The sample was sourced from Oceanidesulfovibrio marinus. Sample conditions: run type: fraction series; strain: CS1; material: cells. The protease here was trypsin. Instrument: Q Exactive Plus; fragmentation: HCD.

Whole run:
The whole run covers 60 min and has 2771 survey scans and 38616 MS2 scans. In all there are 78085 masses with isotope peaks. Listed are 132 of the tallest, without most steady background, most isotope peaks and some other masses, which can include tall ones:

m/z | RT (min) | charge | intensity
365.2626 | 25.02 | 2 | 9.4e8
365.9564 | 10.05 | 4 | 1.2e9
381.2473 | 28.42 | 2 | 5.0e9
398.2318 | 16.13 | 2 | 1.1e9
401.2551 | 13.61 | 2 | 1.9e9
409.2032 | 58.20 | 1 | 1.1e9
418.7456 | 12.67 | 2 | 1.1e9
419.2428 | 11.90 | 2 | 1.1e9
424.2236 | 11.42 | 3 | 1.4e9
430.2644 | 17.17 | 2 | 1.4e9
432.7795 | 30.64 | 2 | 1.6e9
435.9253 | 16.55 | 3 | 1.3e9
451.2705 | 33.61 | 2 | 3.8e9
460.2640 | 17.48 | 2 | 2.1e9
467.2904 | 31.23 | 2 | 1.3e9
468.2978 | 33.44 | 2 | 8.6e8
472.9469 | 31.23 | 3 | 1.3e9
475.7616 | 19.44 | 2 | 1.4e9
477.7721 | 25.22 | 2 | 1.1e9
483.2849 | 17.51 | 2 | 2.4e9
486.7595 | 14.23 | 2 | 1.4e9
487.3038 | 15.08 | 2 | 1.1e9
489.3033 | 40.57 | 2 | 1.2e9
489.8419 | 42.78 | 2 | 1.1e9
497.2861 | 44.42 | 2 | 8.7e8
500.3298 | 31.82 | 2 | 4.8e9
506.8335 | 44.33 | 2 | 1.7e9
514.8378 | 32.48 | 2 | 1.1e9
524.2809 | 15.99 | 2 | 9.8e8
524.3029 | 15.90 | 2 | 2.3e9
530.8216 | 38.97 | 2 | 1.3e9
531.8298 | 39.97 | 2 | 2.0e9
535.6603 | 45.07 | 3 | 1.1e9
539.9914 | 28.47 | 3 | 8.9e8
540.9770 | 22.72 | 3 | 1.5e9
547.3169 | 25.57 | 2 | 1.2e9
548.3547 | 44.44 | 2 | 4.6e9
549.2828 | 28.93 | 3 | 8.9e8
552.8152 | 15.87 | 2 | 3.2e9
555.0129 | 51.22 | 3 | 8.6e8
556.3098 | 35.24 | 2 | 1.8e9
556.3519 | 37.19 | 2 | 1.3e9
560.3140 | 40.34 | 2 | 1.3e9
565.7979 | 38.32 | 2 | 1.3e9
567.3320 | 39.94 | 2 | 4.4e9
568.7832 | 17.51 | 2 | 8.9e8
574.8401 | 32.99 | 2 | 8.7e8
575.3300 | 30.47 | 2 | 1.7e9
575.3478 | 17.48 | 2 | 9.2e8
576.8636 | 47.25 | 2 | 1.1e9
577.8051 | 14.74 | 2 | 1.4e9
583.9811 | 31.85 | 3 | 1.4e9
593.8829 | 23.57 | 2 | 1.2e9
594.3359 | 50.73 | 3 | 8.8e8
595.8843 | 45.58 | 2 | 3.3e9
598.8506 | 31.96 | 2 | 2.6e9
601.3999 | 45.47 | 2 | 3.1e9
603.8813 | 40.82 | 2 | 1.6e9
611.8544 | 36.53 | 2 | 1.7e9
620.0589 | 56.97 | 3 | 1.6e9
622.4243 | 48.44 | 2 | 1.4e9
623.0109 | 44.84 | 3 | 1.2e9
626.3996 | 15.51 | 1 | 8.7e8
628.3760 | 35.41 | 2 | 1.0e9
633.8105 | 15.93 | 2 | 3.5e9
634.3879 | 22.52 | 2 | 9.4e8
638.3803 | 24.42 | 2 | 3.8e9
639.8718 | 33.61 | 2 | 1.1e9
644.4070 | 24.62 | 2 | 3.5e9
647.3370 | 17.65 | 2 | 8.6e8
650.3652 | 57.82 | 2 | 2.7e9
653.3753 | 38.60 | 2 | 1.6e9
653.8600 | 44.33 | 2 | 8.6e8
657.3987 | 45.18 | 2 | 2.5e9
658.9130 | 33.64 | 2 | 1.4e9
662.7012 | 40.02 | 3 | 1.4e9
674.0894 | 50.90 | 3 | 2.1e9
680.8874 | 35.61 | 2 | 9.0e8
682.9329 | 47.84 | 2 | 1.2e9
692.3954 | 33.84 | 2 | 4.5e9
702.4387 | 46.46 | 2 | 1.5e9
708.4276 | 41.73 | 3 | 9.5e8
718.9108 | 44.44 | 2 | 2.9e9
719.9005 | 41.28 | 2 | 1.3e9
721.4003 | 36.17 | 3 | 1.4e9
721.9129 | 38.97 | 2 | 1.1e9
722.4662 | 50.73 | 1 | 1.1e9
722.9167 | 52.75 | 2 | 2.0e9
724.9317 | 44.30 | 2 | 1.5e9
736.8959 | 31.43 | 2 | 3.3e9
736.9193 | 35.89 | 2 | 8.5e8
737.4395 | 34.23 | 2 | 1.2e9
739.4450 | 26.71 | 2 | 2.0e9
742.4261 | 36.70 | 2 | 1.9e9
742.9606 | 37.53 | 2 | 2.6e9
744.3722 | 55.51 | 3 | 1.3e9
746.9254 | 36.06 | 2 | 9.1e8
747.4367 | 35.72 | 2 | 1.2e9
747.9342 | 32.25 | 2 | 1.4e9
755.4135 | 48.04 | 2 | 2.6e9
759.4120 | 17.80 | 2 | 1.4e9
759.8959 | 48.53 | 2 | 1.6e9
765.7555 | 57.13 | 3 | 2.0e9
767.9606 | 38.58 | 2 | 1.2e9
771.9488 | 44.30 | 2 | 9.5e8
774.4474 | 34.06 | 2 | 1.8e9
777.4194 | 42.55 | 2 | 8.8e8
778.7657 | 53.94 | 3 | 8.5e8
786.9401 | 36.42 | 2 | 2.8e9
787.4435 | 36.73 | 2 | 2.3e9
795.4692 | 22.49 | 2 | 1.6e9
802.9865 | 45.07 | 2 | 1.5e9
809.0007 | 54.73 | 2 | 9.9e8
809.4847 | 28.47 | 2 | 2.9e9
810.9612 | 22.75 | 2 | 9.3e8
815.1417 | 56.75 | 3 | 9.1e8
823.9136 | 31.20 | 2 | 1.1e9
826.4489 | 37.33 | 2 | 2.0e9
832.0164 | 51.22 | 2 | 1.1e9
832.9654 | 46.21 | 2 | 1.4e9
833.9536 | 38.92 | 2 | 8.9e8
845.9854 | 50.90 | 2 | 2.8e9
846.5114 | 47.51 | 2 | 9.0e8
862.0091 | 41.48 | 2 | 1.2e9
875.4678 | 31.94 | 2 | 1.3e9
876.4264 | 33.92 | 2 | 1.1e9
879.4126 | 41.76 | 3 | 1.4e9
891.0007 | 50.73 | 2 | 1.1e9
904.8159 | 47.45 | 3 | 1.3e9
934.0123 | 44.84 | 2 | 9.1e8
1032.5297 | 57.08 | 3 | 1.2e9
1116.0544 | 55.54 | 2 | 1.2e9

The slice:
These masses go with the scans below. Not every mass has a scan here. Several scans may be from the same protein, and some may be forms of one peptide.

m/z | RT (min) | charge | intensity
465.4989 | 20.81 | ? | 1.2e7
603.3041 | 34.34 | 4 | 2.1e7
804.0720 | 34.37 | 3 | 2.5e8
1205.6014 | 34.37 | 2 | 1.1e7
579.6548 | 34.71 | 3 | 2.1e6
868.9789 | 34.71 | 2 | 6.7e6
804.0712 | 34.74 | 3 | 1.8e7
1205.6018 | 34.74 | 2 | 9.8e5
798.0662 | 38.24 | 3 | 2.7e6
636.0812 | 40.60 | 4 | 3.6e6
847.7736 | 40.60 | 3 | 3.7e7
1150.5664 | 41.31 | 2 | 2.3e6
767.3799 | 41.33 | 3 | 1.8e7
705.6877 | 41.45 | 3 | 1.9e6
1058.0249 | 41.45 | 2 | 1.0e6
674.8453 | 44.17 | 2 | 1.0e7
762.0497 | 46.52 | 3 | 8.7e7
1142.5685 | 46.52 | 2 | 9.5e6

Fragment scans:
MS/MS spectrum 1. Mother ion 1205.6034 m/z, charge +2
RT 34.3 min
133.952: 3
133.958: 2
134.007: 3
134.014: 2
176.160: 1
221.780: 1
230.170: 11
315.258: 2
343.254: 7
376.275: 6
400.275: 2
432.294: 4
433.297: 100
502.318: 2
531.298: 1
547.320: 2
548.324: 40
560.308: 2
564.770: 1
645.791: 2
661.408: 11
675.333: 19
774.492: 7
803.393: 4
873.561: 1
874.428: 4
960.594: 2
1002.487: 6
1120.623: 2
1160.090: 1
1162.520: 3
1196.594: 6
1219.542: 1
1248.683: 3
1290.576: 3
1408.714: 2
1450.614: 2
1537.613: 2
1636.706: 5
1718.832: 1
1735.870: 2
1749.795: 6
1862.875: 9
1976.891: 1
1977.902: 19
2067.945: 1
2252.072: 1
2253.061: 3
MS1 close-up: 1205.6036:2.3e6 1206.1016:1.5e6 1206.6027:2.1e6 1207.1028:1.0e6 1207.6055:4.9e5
Match: [+229.1629]-IGC[+57.0215]DQAQC[+57.0215]GAC[+57.0215]SVIIN[+0.9840]GK[+229.1629], probability 99%
From: 2Fe-2S iron-sulfur cluster binding domain-containing protein (E8L03_11880, A0ABX6NH41)
What each peak is: 376.28 -> y1; 433.30 -> y2; 548.32 -> y3; 661.41 -> y4; 774.49 -> y5; 873.56 -> y6; 960.59 -> y7; 1120.62 -> y8; 1248.68 -> y10; 1408.71 -> y11; 1735.87 -> y14; 2067.95 -> y17; 343.25 -> b1; 400.28 -> b2; 560.31 -> b3; 675.33 -> b4; 803.39 -> b5; 874.43 -> b6; 1002.49 -> b7; 1162.52 -> b8; 1219.54 -> b9; 1290.58 -> b10; 1450.61 -> b11; 1636.71 -> b13; 1749.80 -> b14; 1862.88 -> b15; 1977.90 -> b16; 531.30 -> y3-NH3; 1718.83 -> y14-NH3; 315.26 -> a1; 1196.59 -> precursor-H2O++; 230.17 -> whole tag

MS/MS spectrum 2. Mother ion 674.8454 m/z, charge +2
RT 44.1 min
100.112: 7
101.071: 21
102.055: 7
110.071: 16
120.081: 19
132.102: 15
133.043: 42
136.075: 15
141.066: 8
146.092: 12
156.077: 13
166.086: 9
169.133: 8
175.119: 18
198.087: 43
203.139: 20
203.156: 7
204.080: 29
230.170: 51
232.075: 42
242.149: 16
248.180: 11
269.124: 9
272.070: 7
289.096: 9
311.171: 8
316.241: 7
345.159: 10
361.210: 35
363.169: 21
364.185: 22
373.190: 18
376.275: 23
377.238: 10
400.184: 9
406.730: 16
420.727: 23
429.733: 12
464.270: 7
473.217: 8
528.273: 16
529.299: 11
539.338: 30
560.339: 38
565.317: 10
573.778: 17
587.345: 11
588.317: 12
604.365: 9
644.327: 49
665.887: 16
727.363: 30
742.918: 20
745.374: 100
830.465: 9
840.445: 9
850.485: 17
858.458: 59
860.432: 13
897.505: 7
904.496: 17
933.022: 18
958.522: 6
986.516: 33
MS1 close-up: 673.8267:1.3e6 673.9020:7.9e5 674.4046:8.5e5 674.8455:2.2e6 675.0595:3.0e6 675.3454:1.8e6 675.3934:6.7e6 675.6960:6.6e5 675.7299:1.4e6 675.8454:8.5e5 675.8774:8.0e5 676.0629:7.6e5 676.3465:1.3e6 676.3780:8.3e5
Match: [+229.1629]-MPADTLQC[+57.0215]AL, probability 99%
From: 2Fe-2S iron-sulfur cluster binding domain-containing protein (E8L03_11880, A0ABX6NH41)
What each peak is: 132.10 -> y1; 203.14 -> y2; 363.17 -> y3; 361.21 -> b1; 529.30 -> b3; 644.33 -> b4; 745.37 -> b5; 858.46 -> b6; 986.52 -> b7; 345.16 -> y3-H2O; 473.22 -> y4-H2O; 727.36 -> b5-H2O; 840.45 -> b6-H2O; 830.47 -> a6; 958.52 -> a7; 101.07 -> immonium Q; 133.04 -> immonium C(cam); 230.17 -> whole tag

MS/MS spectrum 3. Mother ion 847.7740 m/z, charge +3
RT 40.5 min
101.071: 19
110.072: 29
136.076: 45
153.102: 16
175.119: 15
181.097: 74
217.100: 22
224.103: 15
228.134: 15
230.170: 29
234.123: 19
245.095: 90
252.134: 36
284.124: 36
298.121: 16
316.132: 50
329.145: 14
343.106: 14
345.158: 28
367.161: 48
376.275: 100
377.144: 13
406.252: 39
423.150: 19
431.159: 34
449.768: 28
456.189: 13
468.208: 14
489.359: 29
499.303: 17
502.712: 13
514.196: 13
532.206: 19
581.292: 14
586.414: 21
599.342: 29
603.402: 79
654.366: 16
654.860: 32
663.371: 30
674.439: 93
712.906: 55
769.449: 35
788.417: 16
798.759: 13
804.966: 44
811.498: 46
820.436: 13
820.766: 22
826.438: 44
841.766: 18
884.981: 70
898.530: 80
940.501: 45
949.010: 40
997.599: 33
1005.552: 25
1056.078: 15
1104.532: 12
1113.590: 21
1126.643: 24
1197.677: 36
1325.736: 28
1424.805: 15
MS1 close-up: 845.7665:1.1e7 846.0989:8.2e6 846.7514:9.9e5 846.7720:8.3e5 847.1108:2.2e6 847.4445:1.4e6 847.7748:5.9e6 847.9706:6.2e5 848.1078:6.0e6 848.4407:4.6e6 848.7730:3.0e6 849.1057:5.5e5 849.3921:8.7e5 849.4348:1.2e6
Match: M[+15.9949]PADTLQC[+57.0215]ALVQAEVSHANIK[+229.1629], probability 99%
From: 2Fe-2S iron-sulfur cluster binding domain-containing protein (E8L03_11880, A0ABX6NH41)
What each peak is: 376.28 -> y1; 489.36 -> y2; 603.40 -> y3; 674.44 -> y4; 811.50 -> y5; 406.25 -> y5++; 898.53 -> y6; 449.77 -> y6++; 997.60 -> y7; 499.30 -> y7++; 1126.64 -> y8; 1197.68 -> y9; 599.34 -> y9++; 1325.74 -> y10; 663.37 -> y10++; 1424.81 -> y11; 712.91 -> y11++; 769.45 -> y12++; 804.97 -> y13++; 884.98 -> y14++; 949.01 -> y15++; 1005.55 -> y16++; 1056.08 -> y17++; 1113.59 -> y18++; 798.76 -> y20+++; 245.10 -> b2; 316.13 -> b3; 431.16 -> b4; 532.21 -> b5; 654.37 -> y10-H2O++; 654.86 -> y10-NH3++; 940.50 -> y15-NH3++; 181.10 -> b2-CH4SO; 252.13 -> b3-CH4SO; 298.12 -> b3-H2O; 367.16 -> b4-CH4SO; 468.21 -> b5-CH4SO; 514.20 -> b5-H2O; 581.29 -> b6-CH4SO; 217.10 -> a2; 826.44 -> precursor-CH4SO+++; 841.77 -> precursor-H2O+++; 228.13 -> VQ internal; 284.12 -> PAD internal; 329.15 -> QAE internal; 345.16 -> C[+57.0215]AL internal; 101.07 -> immonium Q; 110.07 -> immonium H; 230.17 -> whole tag

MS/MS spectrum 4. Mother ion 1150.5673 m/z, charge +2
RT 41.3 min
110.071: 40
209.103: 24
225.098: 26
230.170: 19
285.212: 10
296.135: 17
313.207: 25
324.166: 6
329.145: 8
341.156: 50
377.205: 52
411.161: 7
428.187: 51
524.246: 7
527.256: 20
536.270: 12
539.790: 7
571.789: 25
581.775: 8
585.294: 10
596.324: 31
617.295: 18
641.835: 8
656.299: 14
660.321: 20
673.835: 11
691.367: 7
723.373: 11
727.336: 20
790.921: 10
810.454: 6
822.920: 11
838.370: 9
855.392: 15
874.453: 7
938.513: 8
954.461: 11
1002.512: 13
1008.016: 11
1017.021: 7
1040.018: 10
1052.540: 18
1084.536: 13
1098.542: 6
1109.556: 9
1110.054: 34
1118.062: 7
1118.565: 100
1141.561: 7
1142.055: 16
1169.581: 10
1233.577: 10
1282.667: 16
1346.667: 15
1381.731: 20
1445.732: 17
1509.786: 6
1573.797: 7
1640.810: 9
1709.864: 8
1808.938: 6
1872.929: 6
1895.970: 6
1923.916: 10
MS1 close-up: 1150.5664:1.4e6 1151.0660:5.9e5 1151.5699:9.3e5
Match: [+229.1629]-M[+15.9949]PADTLQC[+57.0215]ALVQAEVSHAN, probability 99%
From: 2Fe-2S iron-sulfur cluster binding domain-containing protein (E8L03_11880, A0ABX6NH41)
What each peak is: 341.16 -> y3; 428.19 -> y4; 527.26 -> y5; 656.30 -> y6; 727.34 -> y7; 855.39 -> y8; 954.46 -> y9; 1640.81 -> y15; 1923.92 -> y18; 377.21 -> b1; 660.32 -> b4; 874.45 -> b6; 1002.51 -> b7; 1233.58 -> b9; 1346.67 -> b10; 1445.73 -> b11; 1573.80 -> b12; 1872.93 -> b15; 1084.54 -> b18++; 411.16 -> y4-NH3; 838.37 -> y8-NH3; 596.32 -> b4-CH4SO; 810.45 -> b6-CH4SO; 938.51 -> b7-CH4SO; 1098.54 -> b8-CH4SO; 1169.58 -> b9-CH4SO; 1282.67 -> b10-CH4SO; 1381.73 -> b11-CH4SO; 1509.79 -> b12-CH4SO; 1709.86 -> b14-CH4SO; 1808.94 -> b15-CH4SO; 1895.97 -> b16-CH4SO; 1040.02 -> b17-H2O++; 1118.57 -> precursor-CH4SO++; 1141.56 -> precursor-H2O++; 1142.06 -> precursor-NH3++; 209.10 -> HA internal; 225.10 -> SH internal; 296.14 -> SHA internal; 324.17 -> VSH internal; 329.15 -> QAE internal; 110.07 -> immonium H; 230.17 -> whole tag

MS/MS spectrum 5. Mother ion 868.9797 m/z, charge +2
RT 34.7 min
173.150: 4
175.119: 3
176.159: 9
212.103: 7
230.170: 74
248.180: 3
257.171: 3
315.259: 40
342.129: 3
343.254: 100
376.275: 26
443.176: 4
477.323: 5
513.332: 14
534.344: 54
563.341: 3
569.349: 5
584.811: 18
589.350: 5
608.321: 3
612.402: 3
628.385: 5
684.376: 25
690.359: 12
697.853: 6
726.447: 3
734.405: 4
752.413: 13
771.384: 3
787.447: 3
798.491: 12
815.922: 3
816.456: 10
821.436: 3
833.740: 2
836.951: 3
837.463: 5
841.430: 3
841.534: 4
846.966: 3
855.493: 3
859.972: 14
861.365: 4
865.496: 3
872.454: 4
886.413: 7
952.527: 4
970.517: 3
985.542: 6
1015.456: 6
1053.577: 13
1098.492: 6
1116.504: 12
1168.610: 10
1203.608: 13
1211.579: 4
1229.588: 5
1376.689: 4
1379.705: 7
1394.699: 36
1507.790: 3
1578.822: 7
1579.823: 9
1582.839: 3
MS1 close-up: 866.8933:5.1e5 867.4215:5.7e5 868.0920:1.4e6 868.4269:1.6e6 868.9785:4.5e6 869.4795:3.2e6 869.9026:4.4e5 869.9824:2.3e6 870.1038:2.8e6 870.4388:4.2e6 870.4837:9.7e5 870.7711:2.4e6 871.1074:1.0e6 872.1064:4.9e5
Match: [+229.1629]-LPEDTSIW[+31.9898]GTK[+229.1629], probability 90%
From: 2Fe-2S iron-sulfur cluster binding domain-containing protein (E8L03_11880, A0ABX6NH41)
What each peak is: 376.28 -> y1; 477.32 -> y2; 534.34 -> y3; 752.41 -> y4; 865.50 -> y5; 952.53 -> y6; 1053.58 -> y7; 1168.61 -> y8; 584.81 -> y8++; 1394.70 -> y10; 697.85 -> y10++; 343.25 -> b1; 569.35 -> b3; 684.38 -> b4; 872.45 -> b6; 985.54 -> b7; 1203.61 -> b8; 734.41 -> y4-H2O; 1376.69 -> y10-H2O; 315.26 -> a1; 859.97 -> precursor-H2O++; 342.13 -> PED internal; 443.18 -> PEDT internal; 230.17 -> whole tag

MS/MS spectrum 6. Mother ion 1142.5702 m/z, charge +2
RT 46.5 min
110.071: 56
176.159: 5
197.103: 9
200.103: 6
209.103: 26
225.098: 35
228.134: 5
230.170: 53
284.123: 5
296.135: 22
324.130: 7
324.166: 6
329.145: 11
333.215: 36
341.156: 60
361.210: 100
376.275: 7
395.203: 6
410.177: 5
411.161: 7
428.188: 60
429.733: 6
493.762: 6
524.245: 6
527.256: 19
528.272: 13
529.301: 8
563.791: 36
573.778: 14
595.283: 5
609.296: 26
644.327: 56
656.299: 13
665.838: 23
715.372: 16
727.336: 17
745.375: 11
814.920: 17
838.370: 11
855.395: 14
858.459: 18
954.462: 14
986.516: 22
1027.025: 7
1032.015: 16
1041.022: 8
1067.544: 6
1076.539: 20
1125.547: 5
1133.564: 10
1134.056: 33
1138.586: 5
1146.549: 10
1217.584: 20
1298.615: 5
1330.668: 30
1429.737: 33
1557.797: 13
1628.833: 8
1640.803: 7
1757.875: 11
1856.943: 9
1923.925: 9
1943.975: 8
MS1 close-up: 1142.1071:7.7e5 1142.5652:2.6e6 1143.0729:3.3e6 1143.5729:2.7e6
Compared with scan 4, this peptide measures about 15.99 Da lighter. The peaks in common include scan 4's y4, y5, y6, y7, y8, y9, y15 and y18. Moved by the same mass: that scan's b1 to 361.21, b4 to 644.33, b6 to 858.46, b7 to 986.52, b9 to 1217.58.
Match: [+229.1629]-MPADTLQC[+57.0215]ALVQAEVSHAN, probability 99%
From: 2Fe-2S iron-sulfur cluster binding domain-containing protein (E8L03_11880, A0ABX6NH41)
What each peak is: 341.16 -> y3; 428.19 -> y4; 527.26 -> y5; 656.30 -> y6; 727.34 -> y7; 855.40 -> y8; 954.46 -> y9; 1067.54 -> y10; 1138.59 -> y11; 1298.62 -> y12; 1640.80 -> y15; 1923.93 -> y18; 361.21 -> b1; 529.30 -> b3; 644.33 -> b4; 745.38 -> b5; 858.46 -> b6; 986.52 -> b7; 1146.55 -> b8; 1217.58 -> b9; 1330.67 -> b10; 1429.74 -> b11; 1557.80 -> b12; 1628.83 -> b13; 1757.88 -> b14; 1856.94 -> b15; 1943.98 -> b16; 1041.02 -> b17++; 1076.54 -> b18++; 324.13 -> y3-NH3; 410.18 -> y4-H2O; 411.16 -> y4-NH3; 838.37 -> y8-NH3; 1032.02 -> b17-H2O++; 333.22 -> a1; 1133.56 -> precursor-H2O++; 1134.06 -> precursor-NH3++; 197.10 -> SH-CO internal; 200.10 -> QA internal; 209.10 -> HA internal; 225.10 -> SH internal; 228.13 -> VQ internal; 284.12 -> PAD internal; 296.14 -> SHA internal; 324.17 -> VSH internal; 329.15 -> QAE internal; 395.20 -> VSHA internal; 110.07 -> immonium H; 230.17 -> whole tag

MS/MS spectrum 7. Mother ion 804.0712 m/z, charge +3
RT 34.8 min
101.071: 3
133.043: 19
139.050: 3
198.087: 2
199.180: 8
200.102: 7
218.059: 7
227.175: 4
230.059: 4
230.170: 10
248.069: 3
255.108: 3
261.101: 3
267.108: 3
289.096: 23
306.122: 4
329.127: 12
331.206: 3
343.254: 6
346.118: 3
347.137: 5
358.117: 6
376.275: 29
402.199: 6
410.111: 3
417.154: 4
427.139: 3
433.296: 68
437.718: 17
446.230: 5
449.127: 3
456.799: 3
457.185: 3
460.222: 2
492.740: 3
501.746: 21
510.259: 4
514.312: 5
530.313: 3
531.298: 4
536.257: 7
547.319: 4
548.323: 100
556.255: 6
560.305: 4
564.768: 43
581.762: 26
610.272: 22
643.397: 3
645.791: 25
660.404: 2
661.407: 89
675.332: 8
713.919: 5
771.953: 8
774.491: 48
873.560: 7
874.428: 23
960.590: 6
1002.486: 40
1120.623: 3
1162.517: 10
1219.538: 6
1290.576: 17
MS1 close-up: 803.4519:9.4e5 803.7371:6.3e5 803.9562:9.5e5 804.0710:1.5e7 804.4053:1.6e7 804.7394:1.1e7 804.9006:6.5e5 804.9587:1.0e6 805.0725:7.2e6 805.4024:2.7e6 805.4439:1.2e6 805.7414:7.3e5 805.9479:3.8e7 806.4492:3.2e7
The same neutral mass as scan 1, in a different charge state and at about the same time. Shared peaks include that scan's y1, y2, y3, y4, y5, y6, y7 and y8.
Match: [+229.1629]-IGC[+57.0215]DQAQC[+57.0215]GAC[+57.0215]SVIIN[+0.9840]GK[+229.1629], probability 99%
From: 2Fe-2S iron-sulfur cluster binding domain-containing protein (E8L03_11880, A0ABX6NH41)
What each peak is: 376.28 -> y1; 433.30 -> y2; 548.32 -> y3; 661.41 -> y4; 331.21 -> y4++; 774.49 -> y5; 873.56 -> y6; 960.59 -> y7; 1120.62 -> y8; 343.25 -> b1; 560.31 -> b3; 675.33 -> b4; 874.43 -> b6; 1002.49 -> b7; 1162.52 -> b8; 1219.54 -> b9; 1290.58 -> b10; 530.31 -> y3-H2O; 531.30 -> y3-NH3; 643.40 -> y4-H2O; 199.18 -> II-CO internal; 200.10 -> QA internal; 218.06 -> GC[+57.0215] internal; 227.18 -> II internal; 230.06 -> C[+57.0215]S-H2O internal; 248.07 -> C[+57.0215]S internal; 261.10 -> QC[+57.0215]-CO internal; 289.10 -> QC[+57.0215] internal; 329.13 -> C[+57.0215]SV-H2O internal; 346.12 -> QC[+57.0215]G internal; 347.14 -> C[+57.0215]SV internal; 417.15 -> AQC[+57.0215]G internal; 449.13 -> C[+57.0215]GAC[+57.0215] internal; 460.22 -> C[+57.0215]SVI internal; 101.07 -> immonium Q; 133.04 -> immonium C(cam); 230.17 -> whole tag

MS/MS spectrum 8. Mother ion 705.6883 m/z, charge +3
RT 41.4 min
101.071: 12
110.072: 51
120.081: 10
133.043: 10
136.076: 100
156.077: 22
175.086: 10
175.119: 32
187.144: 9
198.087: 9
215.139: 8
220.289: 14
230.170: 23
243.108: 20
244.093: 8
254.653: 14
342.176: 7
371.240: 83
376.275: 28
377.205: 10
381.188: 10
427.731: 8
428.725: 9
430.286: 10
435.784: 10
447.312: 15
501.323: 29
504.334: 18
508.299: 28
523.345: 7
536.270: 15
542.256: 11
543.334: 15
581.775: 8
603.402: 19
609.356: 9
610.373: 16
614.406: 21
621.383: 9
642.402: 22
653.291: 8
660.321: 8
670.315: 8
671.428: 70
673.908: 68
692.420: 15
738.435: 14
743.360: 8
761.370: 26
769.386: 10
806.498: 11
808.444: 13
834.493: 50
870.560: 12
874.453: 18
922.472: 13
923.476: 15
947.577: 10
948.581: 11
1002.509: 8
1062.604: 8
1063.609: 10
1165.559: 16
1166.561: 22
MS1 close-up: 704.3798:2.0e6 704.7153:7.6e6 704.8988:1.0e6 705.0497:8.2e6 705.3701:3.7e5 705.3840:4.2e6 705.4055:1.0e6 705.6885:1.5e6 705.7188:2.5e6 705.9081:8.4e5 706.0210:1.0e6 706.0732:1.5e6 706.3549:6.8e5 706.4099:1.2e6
Relative to scan 4, the neutral mass is about 185.08 Da lighter. Recurring here: scan 4's b1, b4, b6 and b7. Shifted by that mass: that scan's y3 to 156.08 (y1 here), y4 to 243.11 (y2 here), y5 to 342.18 (y3 here), y7 to 542.26 (y5 here), y8 to 670.32 (y6 here).
Match: [+229.1629]-M[+15.9949]PADTLQC[+57.0215]ALVQAEVSH, probability 99%
From: 2Fe-2S iron-sulfur cluster binding domain-containing protein (E8L03_11880, A0ABX6NH41)
What each peak is: 156.08 -> y1; 243.11 -> y2; 342.18 -> y3; 542.26 -> y5; 670.32 -> y6; 769.39 -> y7; 377.21 -> b1; 660.32 -> b4; 761.37 -> b5; 874.45 -> b6; 1002.51 -> b7; 653.29 -> y6-NH3; 743.36 -> b5-H2O; 101.07 -> immonium Q; 110.07 -> immonium H; 133.04 -> immonium C(cam); 230.17 -> whole tag

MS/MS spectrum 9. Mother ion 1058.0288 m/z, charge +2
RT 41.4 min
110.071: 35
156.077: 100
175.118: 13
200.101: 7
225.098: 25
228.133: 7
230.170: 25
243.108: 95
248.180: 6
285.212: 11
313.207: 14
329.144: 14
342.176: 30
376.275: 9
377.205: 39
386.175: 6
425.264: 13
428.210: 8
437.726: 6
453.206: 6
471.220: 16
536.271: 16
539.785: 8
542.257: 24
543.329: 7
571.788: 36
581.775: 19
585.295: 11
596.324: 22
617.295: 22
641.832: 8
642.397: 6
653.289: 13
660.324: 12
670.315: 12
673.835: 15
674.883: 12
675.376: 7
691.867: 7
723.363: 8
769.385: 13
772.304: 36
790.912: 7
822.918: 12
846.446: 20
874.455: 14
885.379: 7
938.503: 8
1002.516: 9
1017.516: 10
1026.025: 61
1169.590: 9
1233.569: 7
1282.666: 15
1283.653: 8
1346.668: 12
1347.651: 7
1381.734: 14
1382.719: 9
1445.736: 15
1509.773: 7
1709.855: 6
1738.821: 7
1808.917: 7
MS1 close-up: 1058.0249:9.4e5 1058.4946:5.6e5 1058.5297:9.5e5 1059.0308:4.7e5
Same neutral mass as scan 8, in a different charge state and at about the same time. The peaks in common include scan 8's b6, b7, y1, y2, y3, y5, y6 and y7.
Match: [+229.1629]-M[+15.9949]PADTLQC[+57.0215]ALVQAEVSH, probability 99%
From: 2Fe-2S iron-sulfur cluster binding domain-containing protein (E8L03_11880, A0ABX6NH41)
What each peak is: 156.08 -> y1; 243.11 -> y2; 342.18 -> y3; 471.22 -> y4; 542.26 -> y5; 670.32 -> y6; 769.39 -> y7; 1738.82 -> y16; 377.21 -> b1; 660.32 -> b4; 874.46 -> b6; 1002.52 -> b7; 1233.57 -> b9; 1346.67 -> b10; 1445.74 -> b11; 225.10 -> y2-H2O; 453.21 -> y4-H2O; 653.29 -> y6-NH3; 596.32 -> b4-CH4SO; 1282.67 -> b10-CH4SO; 1381.73 -> b11-CH4SO; 1026.03 -> precursor-CH4SO++; 200.10 -> QA internal; 228.13 -> VQ internal; 329.14 -> QAE internal; 110.07 -> immonium H; 230.17 -> whole tag

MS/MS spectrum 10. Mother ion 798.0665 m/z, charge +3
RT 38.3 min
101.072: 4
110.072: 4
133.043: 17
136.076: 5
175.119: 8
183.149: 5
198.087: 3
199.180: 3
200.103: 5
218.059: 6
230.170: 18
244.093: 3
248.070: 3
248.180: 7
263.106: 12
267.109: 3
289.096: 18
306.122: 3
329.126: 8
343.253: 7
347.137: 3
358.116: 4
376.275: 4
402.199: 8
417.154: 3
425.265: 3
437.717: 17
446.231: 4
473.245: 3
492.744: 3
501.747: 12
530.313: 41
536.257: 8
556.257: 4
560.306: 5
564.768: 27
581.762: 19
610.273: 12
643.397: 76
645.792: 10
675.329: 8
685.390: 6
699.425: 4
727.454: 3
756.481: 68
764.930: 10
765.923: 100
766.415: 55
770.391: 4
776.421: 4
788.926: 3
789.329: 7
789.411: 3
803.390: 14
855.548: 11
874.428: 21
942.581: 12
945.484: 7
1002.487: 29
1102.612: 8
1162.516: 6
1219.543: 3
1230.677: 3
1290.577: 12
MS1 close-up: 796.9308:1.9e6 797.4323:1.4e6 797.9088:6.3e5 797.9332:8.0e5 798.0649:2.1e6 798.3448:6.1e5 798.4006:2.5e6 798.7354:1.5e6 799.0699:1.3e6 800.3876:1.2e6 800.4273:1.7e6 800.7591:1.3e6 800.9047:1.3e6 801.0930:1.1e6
Relative to scan 7, this peptide measures about 18.01 Da lighter. Shared peaks include that scan's b3, b4, b6, b7, b8, b9, b10 and y1. Shifted by that mass: that scan's y3 to 530.31, y4 to 643.40, y5 to 756.48, y6 to 855.55, y7 to 942.58.
Match: [+229.1629]-IGC[+57.0215]DQAQC[+57.0215]GAC[+57.0215]SVIIN[-17.0265]GK[+229.1629], probability 75%; or other, probability 25%
From: 2Fe-2S iron-sulfur cluster binding domain-containing protein (E8L03_11880, A0ABX6NH41), if the peptide is right
What each peak is: 376.28 -> y1; 530.31 -> y3; 643.40 -> y4; 756.48 -> y5; 855.55 -> y6; 942.58 -> y7; 1102.61 -> y8; 1230.68 -> y10; 343.25 -> b1; 560.31 -> b3; 675.33 -> b4; 803.39 -> b5; 874.43 -> b6; 1002.49 -> b7; 1162.52 -> b8; 1219.54 -> b9; 1290.58 -> b10; 200.10 -> QA internal; 218.06 -> GC[+57.0215] internal; 244.09 -> DQ internal; 248.07 -> C[+57.0215]S internal; 289.10 -> QC[+57.0215] internal; 329.13 -> C[+57.0215]SV-H2O internal; 347.14 -> C[+57.0215]SV internal; 417.15 -> AQC[+57.0215]G internal; 101.07 -> immonium Q; 133.04 -> immonium C(cam); 230.17 -> whole tag

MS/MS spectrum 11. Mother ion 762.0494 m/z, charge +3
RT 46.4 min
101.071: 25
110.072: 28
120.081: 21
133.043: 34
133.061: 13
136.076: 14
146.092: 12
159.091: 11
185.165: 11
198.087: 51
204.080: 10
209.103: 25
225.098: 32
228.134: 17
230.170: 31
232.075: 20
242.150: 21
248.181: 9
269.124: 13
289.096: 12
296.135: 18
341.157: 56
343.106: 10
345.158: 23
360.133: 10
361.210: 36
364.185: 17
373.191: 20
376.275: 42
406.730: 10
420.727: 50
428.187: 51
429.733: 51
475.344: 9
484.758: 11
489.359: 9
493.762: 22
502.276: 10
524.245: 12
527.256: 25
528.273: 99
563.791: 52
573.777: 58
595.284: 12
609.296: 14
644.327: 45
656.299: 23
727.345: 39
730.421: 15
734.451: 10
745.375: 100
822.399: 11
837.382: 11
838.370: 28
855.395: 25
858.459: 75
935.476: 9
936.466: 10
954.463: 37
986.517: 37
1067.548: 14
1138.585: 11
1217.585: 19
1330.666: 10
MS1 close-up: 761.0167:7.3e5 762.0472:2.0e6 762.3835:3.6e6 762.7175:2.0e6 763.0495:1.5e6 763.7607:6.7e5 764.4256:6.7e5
The same neutral mass as scan 6, at another charge and at about the same time. Recurring here: scan 6's y3, y4, y5, y6, y8, y9, y10 and y11.
Match: [+229.1629]-MPADTLQC[+57.0215]ALVQAEVSHAN, probability 99%
From: 2Fe-2S iron-sulfur cluster binding domain-containing protein (E8L03_11880, A0ABX6NH41)
What each peak is: 133.06 -> y1; 341.16 -> y3; 428.19 -> y4; 527.26 -> y5; 656.30 -> y6; 855.40 -> y8; 954.46 -> y9; 1067.55 -> y10; 1138.59 -> y11; 361.21 -> b1; 644.33 -> b4; 745.38 -> b5; 858.46 -> b6; 986.52 -> b7; 1217.59 -> b9; 1330.67 -> b10; 837.38 -> y8-H2O; 838.37 -> y8-NH3; 204.08 -> C[+57.0215]A-CO internal; 209.10 -> HA internal; 225.10 -> SH internal; 228.13 -> VQ internal; 232.08 -> C[+57.0215]A internal; 242.15 -> LQ internal; 289.10 -> QC[+57.0215] internal; 296.14 -> SHA internal; 345.16 -> C[+57.0215]AL internal; 360.13 -> QC[+57.0215]A internal; 101.07 -> immonium Q; 110.07 -> immonium H; 133.04 -> immonium C(cam); 230.17 -> whole tag

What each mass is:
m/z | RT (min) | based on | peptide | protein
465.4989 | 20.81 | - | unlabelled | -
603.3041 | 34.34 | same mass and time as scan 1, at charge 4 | [+229.1629]-IGC[+57.0215]DQAQC[+57.0215]GAC[+57.0215]SVIIN[+0.9840]GK[+229.1629] | 2Fe-2S iron-sulfur cluster binding domain-containing protein (A0ABX6NH41)
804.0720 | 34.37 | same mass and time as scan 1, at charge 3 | [+229.1629]-IGC[+57.0215]DQAQC[+57.0215]GAC[+57.0215]SVIIN[+0.9840]GK[+229.1629] | 2Fe-2S iron-sulfur cluster binding domain-containing protein (A0ABX6NH41)
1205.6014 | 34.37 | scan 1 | [+229.1629]-IGC[+57.0215]DQAQC[+57.0215]GAC[+57.0215]SVIIN[+0.9840]GK[+229.1629] | 2Fe-2S iron-sulfur cluster binding domain-containing protein (A0ABX6NH41)
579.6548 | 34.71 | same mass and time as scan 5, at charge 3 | [+229.1629]-LPEDTSIW[+31.9898]GTK[+229.1629] | 2Fe-2S iron-sulfur cluster binding domain-containing protein (A0ABX6NH41)
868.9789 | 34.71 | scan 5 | [+229.1629]-LPEDTSIW[+31.9898]GTK[+229.1629] | 2Fe-2S iron-sulfur cluster binding domain-containing protein (A0ABX6NH41)
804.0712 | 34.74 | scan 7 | [+229.1629]-IGC[+57.0215]DQAQC[+57.0215]GAC[+57.0215]SVIIN[+0.9840]GK[+229.1629] | 2Fe-2S iron-sulfur cluster binding domain-containing protein (A0ABX6NH41)
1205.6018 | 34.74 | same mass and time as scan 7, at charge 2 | [+229.1629]-IGC[+57.0215]DQAQC[+57.0215]GAC[+57.0215]SVIIN[+0.9840]GK[+229.1629] | 2Fe-2S iron-sulfur cluster binding domain-containing protein (A0ABX6NH41)
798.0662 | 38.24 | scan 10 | [+229.1629]-IGC[+57.0215]DQAQC[+57.0215]GAC[+57.0215]SVIIN[-17.0265]GK[+229.1629] (uncertain) | 2Fe-2S iron-sulfur cluster binding domain-containing protein (A0ABX6NH41), if the peptide is right
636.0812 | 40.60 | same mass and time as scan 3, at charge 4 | M[+15.9949]PADTLQC[+57.0215]ALVQAEVSHANIK[+229.1629] | 2Fe-2S iron-sulfur cluster binding domain-containing protein (A0ABX6NH41)
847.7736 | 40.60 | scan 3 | M[+15.9949]PADTLQC[+57.0215]ALVQAEVSHANIK[+229.1629] | 2Fe-2S iron-sulfur cluster binding domain-containing protein (A0ABX6NH41)
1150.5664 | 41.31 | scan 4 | [+229.1629]-M[+15.9949]PADTLQC[+57.0215]ALVQAEVSHAN | 2Fe-2S iron-sulfur cluster binding domain-containing protein (A0ABX6NH41)
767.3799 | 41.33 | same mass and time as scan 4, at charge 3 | [+229.1629]-M[+15.9949]PADTLQC[+57.0215]ALVQAEVSHAN | 2Fe-2S iron-sulfur cluster binding domain-containing protein (A0ABX6NH41)
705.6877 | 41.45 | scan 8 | [+229.1629]-M[+15.9949]PADTLQC[+57.0215]ALVQAEVSH | 2Fe-2S iron-sulfur cluster binding domain-containing protein (A0ABX6NH41)
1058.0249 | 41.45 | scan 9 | [+229.1629]-M[+15.9949]PADTLQC[+57.0215]ALVQAEVSH | 2Fe-2S iron-sulfur cluster binding domain-containing protein (A0ABX6NH41)
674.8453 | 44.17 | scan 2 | [+229.1629]-MPADTLQC[+57.0215]AL | 2Fe-2S iron-sulfur cluster binding domain-containing protein (A0ABX6NH41)
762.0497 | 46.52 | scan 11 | [+229.1629]-MPADTLQC[+57.0215]ALVQAEVSHAN | 2Fe-2S iron-sulfur cluster binding domain-containing protein (A0ABX6NH41)
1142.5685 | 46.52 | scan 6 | [+229.1629]-MPADTLQC[+57.0215]ALVQAEVSHAN | 2Fe-2S iron-sulfur cluster binding domain-containing protein (A0ABX6NH41)

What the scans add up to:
- Scans 1, 2, 3, 4, 5, 6, 7, 8, 9 and 11: 6 peptides of 2Fe-2S iron-sulfur cluster binding domain-containing protein (E8L03_11880, A0ABX6NH41). These scans cover residues 38-55, 169-179 and 203-223 of its 907 residues. Scan 10 may belong here too.